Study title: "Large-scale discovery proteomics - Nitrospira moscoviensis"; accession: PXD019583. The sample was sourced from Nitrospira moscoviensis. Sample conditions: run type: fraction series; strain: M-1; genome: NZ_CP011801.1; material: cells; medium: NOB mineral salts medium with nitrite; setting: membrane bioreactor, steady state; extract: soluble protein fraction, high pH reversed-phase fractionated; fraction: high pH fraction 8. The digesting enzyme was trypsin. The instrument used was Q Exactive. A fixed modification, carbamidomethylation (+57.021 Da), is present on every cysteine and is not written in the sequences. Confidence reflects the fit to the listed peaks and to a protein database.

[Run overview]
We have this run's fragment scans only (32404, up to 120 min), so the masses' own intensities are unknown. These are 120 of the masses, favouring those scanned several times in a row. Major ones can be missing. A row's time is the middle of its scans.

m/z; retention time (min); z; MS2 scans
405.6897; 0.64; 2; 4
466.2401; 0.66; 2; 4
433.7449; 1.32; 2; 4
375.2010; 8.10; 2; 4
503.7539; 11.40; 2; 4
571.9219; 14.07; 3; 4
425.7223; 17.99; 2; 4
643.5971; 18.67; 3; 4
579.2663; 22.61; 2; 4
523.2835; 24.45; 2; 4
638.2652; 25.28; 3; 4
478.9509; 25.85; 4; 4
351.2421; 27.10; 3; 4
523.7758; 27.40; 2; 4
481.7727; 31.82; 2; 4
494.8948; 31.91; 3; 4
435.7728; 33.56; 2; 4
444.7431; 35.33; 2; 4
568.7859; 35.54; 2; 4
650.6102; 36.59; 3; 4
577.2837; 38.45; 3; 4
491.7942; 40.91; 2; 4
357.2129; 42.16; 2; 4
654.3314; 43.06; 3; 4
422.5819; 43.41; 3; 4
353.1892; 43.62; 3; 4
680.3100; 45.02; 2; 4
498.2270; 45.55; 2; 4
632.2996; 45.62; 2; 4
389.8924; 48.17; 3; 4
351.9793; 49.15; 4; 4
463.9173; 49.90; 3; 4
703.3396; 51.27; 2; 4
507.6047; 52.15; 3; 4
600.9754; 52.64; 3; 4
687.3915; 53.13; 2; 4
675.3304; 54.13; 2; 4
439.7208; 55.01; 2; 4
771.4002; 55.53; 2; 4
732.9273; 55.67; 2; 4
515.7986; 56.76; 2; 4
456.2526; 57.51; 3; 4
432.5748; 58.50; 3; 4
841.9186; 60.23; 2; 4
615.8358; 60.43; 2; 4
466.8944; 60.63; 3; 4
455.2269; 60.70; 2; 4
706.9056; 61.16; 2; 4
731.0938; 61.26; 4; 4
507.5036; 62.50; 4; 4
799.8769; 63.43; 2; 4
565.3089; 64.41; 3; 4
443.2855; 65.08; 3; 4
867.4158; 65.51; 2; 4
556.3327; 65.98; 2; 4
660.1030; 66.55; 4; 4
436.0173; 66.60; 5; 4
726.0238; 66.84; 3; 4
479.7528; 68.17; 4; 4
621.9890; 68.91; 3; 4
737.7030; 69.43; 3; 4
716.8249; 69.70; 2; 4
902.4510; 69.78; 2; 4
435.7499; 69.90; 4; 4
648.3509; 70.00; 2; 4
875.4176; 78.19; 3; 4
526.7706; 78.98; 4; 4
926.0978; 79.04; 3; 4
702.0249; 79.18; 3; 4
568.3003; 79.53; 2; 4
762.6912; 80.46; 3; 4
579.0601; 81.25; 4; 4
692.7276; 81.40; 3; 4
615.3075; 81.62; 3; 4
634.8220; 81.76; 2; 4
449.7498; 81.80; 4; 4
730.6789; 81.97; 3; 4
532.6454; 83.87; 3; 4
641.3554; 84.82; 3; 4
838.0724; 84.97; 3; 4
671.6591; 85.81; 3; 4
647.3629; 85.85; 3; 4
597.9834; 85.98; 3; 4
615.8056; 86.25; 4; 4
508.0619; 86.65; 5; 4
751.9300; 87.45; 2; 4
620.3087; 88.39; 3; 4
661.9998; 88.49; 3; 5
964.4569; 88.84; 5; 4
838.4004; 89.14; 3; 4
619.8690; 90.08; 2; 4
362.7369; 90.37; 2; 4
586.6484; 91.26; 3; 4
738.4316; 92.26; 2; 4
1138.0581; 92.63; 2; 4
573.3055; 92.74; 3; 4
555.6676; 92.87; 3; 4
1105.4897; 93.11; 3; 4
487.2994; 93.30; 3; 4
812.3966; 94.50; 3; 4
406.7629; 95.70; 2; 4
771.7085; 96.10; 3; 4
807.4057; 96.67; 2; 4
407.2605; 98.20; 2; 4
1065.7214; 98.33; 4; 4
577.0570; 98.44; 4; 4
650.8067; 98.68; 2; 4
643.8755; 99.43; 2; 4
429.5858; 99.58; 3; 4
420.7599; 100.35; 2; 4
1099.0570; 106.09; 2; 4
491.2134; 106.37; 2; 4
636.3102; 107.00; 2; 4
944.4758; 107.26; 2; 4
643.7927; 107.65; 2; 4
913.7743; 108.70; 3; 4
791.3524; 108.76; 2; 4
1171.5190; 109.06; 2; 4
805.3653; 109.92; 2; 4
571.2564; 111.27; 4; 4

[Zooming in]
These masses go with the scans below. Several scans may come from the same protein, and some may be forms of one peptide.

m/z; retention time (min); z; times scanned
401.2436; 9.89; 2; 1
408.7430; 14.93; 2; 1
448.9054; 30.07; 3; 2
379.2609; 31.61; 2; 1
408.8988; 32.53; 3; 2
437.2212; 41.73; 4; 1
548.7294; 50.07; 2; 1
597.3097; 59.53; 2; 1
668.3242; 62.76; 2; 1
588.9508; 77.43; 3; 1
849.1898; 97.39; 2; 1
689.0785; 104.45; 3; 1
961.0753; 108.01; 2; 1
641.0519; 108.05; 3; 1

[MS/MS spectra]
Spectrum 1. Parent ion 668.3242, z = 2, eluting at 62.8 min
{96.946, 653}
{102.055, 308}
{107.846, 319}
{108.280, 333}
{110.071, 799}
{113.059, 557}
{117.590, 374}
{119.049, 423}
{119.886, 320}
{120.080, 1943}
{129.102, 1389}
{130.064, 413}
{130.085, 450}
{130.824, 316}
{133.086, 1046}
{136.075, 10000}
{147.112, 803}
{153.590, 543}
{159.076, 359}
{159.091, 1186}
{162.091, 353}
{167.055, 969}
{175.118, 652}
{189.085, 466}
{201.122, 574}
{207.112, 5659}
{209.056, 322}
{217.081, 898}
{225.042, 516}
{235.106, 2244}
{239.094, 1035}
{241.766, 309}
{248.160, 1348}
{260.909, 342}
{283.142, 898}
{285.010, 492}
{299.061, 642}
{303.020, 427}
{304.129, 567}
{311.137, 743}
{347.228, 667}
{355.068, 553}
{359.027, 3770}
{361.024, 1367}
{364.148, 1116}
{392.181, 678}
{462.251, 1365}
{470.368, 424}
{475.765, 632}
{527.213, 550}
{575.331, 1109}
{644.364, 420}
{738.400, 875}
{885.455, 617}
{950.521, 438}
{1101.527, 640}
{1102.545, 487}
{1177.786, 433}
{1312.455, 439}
Peptide candidates:
  YASEFYIDVTK | 99%
Peak annotations: immonium E (102.06); immonium F (120.08); y1-H2O (129.10); y1-NH3 (130.09); immonium Y (136.08); y1 (147.11); int(AS) (159.08); int(SE-CO) (189.09); int(VT) (201.12); a2 (207.11); int(SE) (217.08); b2 (235.11); y2 (248.16); int(FY-CO) (283.14); b3-H2O (304.13); int(FY) (311.14); y3 (347.23); int(SEF) (364.15); int(YID) (392.18); y4 (462.25); int(SEFY) (527.21); y5 (575.33); y6 (738.40); y7 (885.46); y9 (1101.53)

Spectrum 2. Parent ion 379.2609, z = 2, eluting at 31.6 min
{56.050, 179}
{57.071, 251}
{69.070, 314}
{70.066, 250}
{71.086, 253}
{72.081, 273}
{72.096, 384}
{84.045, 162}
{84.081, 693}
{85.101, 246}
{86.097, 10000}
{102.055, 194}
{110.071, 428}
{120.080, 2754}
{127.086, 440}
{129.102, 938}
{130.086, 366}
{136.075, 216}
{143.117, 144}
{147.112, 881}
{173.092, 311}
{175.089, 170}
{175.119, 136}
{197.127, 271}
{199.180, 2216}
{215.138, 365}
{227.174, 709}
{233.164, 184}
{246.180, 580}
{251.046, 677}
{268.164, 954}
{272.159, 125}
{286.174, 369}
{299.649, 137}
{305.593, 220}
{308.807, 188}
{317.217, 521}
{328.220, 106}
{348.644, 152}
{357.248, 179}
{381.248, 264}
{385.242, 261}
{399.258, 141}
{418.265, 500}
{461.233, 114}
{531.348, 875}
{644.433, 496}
Peptide candidates:
  ILLTAVK | 90%
  ILLATVK | 5%
The evidence is split between these peptides.
Peak annotations (top candidate): immonium V (72.08); immonium K-NH3 (84.08); immonium L/I (86.10); y1-H2O (129.10); y1-NH3 (130.09); y1 (147.11); int(TA) (173.09); int(LT-H2O) (197.13); a2 (199.18); int(LT) (215.14); b2 (227.17); y2 (246.18); int(LTA-H2O) (268.16); int(TAV) (272.16); int(LTA) (286.17); y3 (317.22); int(LLT) (328.22); int(LTAV) (385.24); int(LLTA) (399.26); y4 (418.27); y5 (531.35); y6 (644.43)

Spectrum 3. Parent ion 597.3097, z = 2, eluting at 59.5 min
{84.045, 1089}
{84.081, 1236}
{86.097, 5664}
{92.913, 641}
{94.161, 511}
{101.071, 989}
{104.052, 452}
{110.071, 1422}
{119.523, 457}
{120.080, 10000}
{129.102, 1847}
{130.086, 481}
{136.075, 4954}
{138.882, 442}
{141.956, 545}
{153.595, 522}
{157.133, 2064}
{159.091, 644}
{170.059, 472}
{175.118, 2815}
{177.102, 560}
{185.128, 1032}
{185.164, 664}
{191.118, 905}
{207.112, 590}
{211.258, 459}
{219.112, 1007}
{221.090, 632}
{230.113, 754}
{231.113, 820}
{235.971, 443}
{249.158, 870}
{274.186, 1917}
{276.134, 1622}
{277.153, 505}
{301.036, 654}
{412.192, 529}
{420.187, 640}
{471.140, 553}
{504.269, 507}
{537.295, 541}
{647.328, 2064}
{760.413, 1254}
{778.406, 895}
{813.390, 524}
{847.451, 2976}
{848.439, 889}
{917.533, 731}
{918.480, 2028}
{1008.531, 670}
Peptide candidates:
  AGFASITELER | 99%
Peak annotations: immonium E-H2O (84.05); immonium L/I (86.10); a2 (101.07); immonium F (120.08); y1 (175.12); int(FA-CO) (191.12); int(FA) (219.11); b3 (276.13); y5 (647.33); y6 (760.41); y7 (847.45); y8 (918.48)

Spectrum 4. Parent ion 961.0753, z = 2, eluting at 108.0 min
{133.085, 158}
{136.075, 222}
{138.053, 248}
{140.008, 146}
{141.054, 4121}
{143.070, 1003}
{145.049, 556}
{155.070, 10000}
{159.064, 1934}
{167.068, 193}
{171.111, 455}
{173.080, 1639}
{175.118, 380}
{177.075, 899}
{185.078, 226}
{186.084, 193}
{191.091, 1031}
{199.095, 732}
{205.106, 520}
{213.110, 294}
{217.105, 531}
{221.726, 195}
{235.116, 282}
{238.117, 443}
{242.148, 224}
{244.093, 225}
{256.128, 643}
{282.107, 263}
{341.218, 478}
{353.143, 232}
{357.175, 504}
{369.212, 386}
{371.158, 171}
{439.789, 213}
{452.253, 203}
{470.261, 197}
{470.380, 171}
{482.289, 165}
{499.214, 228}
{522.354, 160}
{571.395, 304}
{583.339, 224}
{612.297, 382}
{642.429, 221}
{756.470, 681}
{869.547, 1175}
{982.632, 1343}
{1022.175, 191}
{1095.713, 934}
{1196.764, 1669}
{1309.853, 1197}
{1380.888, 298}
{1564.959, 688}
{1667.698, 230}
Peptide candidates:
  IGADPSALTLLLNALVALR | 99%
Peak annotations: b2 (171.11); y1 (175.12); int(PSA-H2O) (238.12); b3 (242.15); int(GAD) (244.09); int(PSA) (256.13); int(LLN) (341.22); b4 (357.18); int(PSAL) (369.21); int(PSALT) (470.26); y5 (571.40); int(PSALTL) (583.34); b7 (612.30); y6 (642.43); y7 (756.47); y8 (869.55); y9 (982.63); y10 (1095.71); y11 (1196.76); y12 (1309.85); y13 (1380.89); y15 (1564.96)

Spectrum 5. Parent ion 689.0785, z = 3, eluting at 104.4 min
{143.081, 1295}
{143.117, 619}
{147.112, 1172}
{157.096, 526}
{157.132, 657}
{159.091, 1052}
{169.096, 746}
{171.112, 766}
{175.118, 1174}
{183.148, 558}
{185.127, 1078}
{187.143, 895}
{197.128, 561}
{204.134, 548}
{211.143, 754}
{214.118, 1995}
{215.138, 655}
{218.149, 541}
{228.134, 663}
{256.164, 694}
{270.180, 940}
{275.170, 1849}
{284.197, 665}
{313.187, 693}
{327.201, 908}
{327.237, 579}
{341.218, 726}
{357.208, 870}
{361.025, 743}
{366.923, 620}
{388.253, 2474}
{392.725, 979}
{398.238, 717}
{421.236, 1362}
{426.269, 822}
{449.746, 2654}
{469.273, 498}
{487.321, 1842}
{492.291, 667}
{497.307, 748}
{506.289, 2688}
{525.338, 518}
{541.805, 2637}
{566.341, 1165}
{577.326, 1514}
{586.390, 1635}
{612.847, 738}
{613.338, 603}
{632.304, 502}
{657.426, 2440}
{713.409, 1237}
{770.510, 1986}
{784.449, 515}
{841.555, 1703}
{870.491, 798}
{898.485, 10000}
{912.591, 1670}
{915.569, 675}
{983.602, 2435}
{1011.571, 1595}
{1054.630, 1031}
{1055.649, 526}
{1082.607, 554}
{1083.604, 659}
Peptide candidates:
  RPAGLAFAGGLAAAALAVVLGAK | 99%
Peak annotations: int(AA) (143.08); int(GL-CO) (143.12); y1 (147.11); int(LA-CO) (157.13); int(PA) (169.10); int(GL) (171.11); int(LA) (185.13); int(AAA) (214.12); y2 (218.15); int(GGL) (228.13); int(LAA) (256.16); int(AVV) (270.18); y3 (275.17); int(LAV) (284.20); int(AGLA) (313.19); int(LAAA) (327.20); int(VLGA) (341.22); b7^2 (357.21); y4 (388.25); b8^2 (392.73); b9^2 (421.24); b10^2 (449.75); y5 (487.32); b11^2 (506.29); b12^2 (541.81); b6 (566.34); b13^2 (577.33); y6 (586.39); b14^2 (612.85); y7 (657.43); b7 (713.41); y8 (770.51); b8 (784.45); y9 (841.56); a10 (870.49); b10 (898.49); y10 (912.59); b11 (1011.57); b12 (1082.61); b12 iso1 (1083.60)

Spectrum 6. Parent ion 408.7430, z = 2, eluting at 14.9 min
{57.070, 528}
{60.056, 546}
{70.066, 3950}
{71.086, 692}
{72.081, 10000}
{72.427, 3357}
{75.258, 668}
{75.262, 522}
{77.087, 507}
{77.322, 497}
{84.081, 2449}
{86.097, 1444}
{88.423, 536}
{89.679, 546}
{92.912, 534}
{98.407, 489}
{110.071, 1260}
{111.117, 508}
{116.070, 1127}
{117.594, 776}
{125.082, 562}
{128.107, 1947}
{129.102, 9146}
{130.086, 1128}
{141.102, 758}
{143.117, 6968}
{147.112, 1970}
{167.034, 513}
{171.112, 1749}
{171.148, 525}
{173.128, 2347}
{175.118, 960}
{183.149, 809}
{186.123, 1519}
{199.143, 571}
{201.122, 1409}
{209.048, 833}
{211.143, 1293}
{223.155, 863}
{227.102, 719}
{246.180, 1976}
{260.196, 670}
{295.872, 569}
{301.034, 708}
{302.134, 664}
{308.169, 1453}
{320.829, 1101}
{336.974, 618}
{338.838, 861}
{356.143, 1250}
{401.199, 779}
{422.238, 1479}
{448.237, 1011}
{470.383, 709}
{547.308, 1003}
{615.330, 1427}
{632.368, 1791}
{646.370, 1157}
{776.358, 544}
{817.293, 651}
Peptide candidates:
  AVVVSDVK | 99%
Peak annotations: immonium V (72.08); immonium K-NH3 (84.08); y1-H2O (129.10); y1-NH3 (130.09); a2 (143.12); y1 (147.11); b2 (171.11); y2 (246.18); int(VSD) (302.13); int(VVSD) (401.20); y4 (448.24); y5 (547.31); y6 (646.37)

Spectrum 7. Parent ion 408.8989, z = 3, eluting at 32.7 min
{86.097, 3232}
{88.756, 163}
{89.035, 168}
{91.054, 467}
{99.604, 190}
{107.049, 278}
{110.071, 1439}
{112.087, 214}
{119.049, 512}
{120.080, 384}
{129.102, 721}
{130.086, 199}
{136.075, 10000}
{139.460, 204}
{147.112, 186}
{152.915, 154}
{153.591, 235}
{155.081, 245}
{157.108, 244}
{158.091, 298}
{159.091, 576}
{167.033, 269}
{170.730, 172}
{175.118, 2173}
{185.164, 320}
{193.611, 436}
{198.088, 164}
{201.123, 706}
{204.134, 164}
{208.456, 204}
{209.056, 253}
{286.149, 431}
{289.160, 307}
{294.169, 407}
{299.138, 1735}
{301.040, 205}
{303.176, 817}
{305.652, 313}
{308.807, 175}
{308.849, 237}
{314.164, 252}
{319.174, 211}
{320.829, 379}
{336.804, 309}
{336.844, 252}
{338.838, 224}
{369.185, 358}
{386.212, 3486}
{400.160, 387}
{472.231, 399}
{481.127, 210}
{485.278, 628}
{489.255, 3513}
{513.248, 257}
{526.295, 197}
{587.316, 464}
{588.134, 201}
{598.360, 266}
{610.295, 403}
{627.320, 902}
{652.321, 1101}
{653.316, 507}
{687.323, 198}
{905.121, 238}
Peptide candidates:
  KVFDHLVPGGR | 99%
Peak annotations: immonium L/I (86.10); immonium H (110.07); immonium R-NH3 (112.09); immonium F (120.08); y1-H2O (157.11); y1-NH3 (158.09); y1 (175.12); y4^2 (193.61); y3 (289.16); b5-NH3^2 (305.65); b5^2 (314.16); y4-NH3 (369.19); y4 (386.21); int(FDH) (400.16); y5 (485.28); y6 (598.36); b5-NH3 (610.30); b5 (627.32)

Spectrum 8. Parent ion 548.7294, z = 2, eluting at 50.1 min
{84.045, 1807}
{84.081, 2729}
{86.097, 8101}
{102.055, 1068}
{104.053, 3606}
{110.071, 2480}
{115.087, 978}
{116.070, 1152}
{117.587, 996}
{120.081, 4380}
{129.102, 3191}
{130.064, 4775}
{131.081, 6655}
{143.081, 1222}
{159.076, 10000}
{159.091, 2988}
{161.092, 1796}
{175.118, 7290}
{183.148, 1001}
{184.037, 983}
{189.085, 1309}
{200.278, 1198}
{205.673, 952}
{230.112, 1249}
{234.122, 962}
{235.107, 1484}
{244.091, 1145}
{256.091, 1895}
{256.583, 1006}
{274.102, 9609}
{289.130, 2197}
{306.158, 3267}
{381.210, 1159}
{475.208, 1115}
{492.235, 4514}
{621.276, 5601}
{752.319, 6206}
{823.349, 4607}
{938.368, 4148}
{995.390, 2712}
Peptide candidates:
  TGDAMEWMR | 99%
Peak annotations: immonium E-H2O (84.05); immonium E (102.06); immonium M (104.05); a2 (131.08); b2 (159.08); immonium W (159.09); y1 (175.12); int(GDA) (244.09); b3-H2O (256.09); b3 (274.10); y2-NH3 (289.13); y2 (306.16); y3-NH3 (475.21); y3 (492.24); y4 (621.28); y5 (752.32); y6 (823.35); y7 (938.37); y8 (995.39)

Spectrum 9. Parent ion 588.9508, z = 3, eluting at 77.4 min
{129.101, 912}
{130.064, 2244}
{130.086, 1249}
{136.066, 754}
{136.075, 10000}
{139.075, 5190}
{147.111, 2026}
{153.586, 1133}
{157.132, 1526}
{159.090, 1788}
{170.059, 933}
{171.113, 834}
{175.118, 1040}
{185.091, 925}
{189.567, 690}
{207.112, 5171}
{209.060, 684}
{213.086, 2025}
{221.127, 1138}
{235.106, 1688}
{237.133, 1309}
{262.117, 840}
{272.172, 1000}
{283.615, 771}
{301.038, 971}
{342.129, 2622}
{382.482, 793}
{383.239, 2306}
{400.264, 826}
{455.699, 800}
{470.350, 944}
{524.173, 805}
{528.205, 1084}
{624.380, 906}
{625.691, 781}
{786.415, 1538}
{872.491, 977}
Peptide candidates:
  YAPDEWMTFQIHVK | 90%
Peak annotations: y1-H2O (129.10); y1-NH3 (130.09); immonium Y (136.08); y1 (147.11); immonium W (159.09); int(PD-CO) (185.09); a2 (207.11); int(PD) (213.09); b2 (235.11); int(HV) (237.13); int(PDE) (342.13); y3 (383.24); int(PDEW) (528.21); y5 (624.38); y7 (872.49)

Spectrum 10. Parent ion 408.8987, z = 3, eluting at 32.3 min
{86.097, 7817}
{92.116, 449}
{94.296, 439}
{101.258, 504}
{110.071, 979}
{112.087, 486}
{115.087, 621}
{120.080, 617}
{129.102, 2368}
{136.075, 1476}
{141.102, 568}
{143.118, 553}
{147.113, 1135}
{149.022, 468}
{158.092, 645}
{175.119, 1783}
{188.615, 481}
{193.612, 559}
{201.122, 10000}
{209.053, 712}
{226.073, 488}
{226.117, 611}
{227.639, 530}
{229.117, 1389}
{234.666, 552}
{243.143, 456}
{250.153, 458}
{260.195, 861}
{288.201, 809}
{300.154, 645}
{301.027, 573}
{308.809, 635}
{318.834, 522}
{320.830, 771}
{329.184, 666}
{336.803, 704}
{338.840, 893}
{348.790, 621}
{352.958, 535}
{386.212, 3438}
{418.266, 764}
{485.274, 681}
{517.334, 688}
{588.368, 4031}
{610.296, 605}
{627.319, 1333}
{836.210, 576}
Same precursor as scan 7 and at about the same time. The peaks in common include that scan's b5, y1, y4, y4^2 and y5.
Peptide candidates:
  KVFDHLVPGGR | 90%
Peak annotations: immonium L/I (86.10); immonium H (110.07); immonium R-NH3 (112.09); immonium F (120.08); y1-NH3 (158.09); y1 (175.12); y4^2 (193.61); y5^2 (243.14); y4 (386.21); y5 (485.27); b5-NH3 (610.30); b5 (627.32)

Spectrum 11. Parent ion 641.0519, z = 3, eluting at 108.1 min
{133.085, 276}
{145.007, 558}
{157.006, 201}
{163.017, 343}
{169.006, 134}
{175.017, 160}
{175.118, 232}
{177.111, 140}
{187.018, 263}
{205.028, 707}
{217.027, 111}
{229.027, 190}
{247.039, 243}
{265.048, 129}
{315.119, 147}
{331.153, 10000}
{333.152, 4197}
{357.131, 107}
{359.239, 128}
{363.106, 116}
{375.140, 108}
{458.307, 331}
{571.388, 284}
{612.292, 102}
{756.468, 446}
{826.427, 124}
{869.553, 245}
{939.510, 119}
The same neutral mass as scan 4, in a different charge state and at about the same time. The peaks in common include scan 4's b7, y1, y5, y7 and y8.
Peptide candidates:
  IGADPSALTLLLNALVALR | 90%
Peak annotations: y1 (175.12); y3 (359.24); y4 (458.31); y5 (571.39); b7 (612.29); y7 (756.47); b9 (826.43); y8 (869.55); b10 (939.51)

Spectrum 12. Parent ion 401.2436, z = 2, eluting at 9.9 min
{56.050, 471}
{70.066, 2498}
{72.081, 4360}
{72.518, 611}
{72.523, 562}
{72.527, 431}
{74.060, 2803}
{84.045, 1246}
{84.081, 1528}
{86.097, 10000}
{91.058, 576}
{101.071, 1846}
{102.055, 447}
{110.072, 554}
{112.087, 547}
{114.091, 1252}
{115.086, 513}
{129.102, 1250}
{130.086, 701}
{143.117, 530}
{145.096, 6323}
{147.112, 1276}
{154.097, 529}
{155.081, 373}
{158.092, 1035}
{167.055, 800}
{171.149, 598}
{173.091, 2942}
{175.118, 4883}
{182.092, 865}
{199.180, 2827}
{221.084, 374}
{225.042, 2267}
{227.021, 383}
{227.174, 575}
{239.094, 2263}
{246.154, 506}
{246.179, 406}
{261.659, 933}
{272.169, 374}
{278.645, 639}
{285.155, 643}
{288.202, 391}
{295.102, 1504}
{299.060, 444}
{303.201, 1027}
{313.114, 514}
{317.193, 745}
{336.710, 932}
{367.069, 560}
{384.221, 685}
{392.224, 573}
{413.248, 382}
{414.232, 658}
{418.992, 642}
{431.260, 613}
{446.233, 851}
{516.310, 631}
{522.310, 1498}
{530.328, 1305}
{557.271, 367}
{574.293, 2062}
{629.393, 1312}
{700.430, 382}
Peptide candidates:
  TAVVQGVK | 99%
Peak annotations: immonium V (72.08); a1 (74.06); immonium Q-NH3 (84.05); immonium K-NH3 (84.08); immonium Q (101.07); y1-H2O (129.10); y1-NH3 (130.09); a2 (145.10); y1 (147.11); b2-H2O (155.08); b2 (173.09); y2 (246.18); int(VQG) (285.16); y3 (303.20); int(VVQG) (384.22); y4-H2O (413.25); y4-NH3 (414.23); y4 (431.26); y5 (530.33); y6 (629.39); y7 (700.43)

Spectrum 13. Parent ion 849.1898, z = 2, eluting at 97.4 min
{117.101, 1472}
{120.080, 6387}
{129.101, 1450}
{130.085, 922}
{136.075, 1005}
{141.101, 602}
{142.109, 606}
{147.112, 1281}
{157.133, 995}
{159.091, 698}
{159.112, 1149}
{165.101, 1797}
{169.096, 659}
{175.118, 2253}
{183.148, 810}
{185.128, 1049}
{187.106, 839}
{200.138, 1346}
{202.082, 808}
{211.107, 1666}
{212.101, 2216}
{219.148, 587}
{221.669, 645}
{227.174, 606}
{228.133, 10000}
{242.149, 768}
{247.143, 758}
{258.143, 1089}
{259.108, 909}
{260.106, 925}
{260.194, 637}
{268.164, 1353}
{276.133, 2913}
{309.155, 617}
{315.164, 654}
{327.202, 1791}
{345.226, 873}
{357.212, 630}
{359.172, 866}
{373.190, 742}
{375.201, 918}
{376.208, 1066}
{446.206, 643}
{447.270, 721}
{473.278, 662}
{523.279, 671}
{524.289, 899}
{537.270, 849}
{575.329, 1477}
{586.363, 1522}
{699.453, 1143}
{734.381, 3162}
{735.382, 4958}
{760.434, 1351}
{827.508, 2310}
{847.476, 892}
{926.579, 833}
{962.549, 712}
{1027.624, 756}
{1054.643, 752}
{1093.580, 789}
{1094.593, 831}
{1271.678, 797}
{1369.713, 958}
Peptide candidates: not identified
Seems to contain ions of: FQPIHVQPPNIDETVQIIQGLR, 3+, precursor 848.13. Ions: y1 (175.12); b2 (276.13); y3 (345.23); y6 (699.45); y7 (827.51); y8 (926.58); y9 (1027.62)

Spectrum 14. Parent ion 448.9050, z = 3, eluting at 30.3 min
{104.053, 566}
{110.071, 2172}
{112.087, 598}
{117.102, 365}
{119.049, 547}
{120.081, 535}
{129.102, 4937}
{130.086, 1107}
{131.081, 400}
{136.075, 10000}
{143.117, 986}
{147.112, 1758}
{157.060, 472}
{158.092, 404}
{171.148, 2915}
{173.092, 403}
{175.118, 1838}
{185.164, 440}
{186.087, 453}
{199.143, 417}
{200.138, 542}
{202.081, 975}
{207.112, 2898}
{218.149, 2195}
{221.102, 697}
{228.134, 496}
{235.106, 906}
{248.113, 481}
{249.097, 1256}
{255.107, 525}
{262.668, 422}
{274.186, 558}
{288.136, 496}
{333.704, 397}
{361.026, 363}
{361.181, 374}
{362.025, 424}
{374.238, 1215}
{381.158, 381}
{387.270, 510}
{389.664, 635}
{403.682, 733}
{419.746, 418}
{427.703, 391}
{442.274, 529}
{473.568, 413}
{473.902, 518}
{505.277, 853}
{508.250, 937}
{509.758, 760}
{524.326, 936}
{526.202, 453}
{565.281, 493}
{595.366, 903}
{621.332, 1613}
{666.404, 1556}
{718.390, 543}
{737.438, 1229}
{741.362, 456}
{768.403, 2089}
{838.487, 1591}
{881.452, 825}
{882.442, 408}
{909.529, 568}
Peptide candidates:
  YANSATAAAHLVR | 99%
Peak annotations: immonium H (110.07); immonium R-NH3 (112.09); immonium Y (136.08); y1-NH3 (158.09); int(AT) (173.09); y1 (175.12); int(AN) (186.09); int(NS) (202.08); a2 (207.11); b2 (235.11); y4^2 (262.67); y2 (274.19); y6^2 (333.70); y3 (387.27); y8^2 (419.75); y4 (524.33); y5 (595.37); y6 (666.40); y7 (737.44); y8 (838.49); y9 (909.53)
Likely interfering peptide: VVQHYNVMGVAK, 3+, precursor 448.91. Ions: y1 (147.11); b2 (199.14); y2 (218.15); y4 (374.24); y5 (505.28); y7 (718.39); b6 (741.36); y8 (881.45)

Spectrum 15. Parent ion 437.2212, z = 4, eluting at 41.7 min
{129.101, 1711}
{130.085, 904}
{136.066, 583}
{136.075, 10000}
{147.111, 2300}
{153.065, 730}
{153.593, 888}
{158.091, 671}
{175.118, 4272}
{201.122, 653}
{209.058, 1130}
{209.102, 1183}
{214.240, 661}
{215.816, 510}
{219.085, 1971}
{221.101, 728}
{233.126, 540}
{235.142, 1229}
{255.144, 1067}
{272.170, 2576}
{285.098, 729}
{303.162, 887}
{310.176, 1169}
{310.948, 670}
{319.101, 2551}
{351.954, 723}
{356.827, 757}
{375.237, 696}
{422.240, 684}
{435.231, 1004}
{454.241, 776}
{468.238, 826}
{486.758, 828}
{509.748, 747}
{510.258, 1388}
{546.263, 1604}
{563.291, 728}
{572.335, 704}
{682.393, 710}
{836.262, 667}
Peptide candidates:
  HM[+15.9949]FHRPITFQYPR | 99%
Peak annotations: immonium Y (136.08); y1-NH3 (158.09); y1 (175.12); b2-CH4SO (221.10); y2-NH3 (255.14); y2 (272.17); b2 (285.10); y3 (435.23); y7-NH3^2 (454.24); b7^2 (468.24); b8-H2O^2 (509.75); y4-NH3 (546.26); y4 (563.29)

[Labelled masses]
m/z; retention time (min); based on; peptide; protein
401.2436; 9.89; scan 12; TAVVQGVK; Putative O-methyltransferase, family 2 (A0A0K2GGH7)
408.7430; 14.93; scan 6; AVVVSDVK; Polysaccharide lyase-like protein (A0A0K2GFX5)
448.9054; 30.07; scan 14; YANSATAAAHLVR; Putative O-methyltransferase, family 2 (A0A0K2GGH7)
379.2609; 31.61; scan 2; ILLTAVK; Putative O-methyltransferase, family 2 (A0A0K2GGH7)
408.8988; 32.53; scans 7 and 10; KVFDHLVPGGR; Putative O-methyltransferase, family 2 (A0A0K2GGH7)
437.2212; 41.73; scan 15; HM[+15.9949]FHRPITFQYPR; nuoI
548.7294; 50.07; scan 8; TGDAMEWMR; Putative O-methyltransferase, family 2 (A0A0K2GGH7)
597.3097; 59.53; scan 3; AGFASITELER; Putative O-methyltransferase, family 2 (A0A0K2GGH7)
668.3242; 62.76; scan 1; YASEFYIDVTK; nuoI
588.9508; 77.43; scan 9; YAPDEWMTFQIHVK; Polysaccharide lyase-like protein (A0A0K2GFX5)
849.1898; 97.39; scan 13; unlabelled; -
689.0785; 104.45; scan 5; RPAGLAFAGGLAAAALAVVLGAK; Uncharacterized protein (A0A0K2G9F8)
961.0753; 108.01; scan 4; IGADPSALTLLLNALVALR; Putative O-methyltransferase, family 2 (A0A0K2GGH7)
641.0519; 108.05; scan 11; IGADPSALTLLLNALVALR; Putative O-methyltransferase, family 2 (A0A0K2GGH7)

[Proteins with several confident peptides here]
- Scans 1 and 15: 2 peptides of NADH-quinone oxidoreductase subunit I (nuoI, A0A0K2G7L4). These scans cover residues 29-41 and 96-106 of its 195 residues.
- Scans 2, 3, 4, 7, 8, 10, 11, 12 and 14: 7 peptides of Putative O-methyltransferase, family 2 (NITMOv2_3654, A0A0K2GGH7). These scans cover residues 23-29, 50-68, 77-89, 252-262, 299-307 and 309-327 of its 327 residues.
- Scans 6 and 9: 2 peptides of Polysaccharide lyase-like protein (NITMOv2_3466, A0A0K2GFX5). These scans cover residues 70-77 and 199-212 of its 315 residues.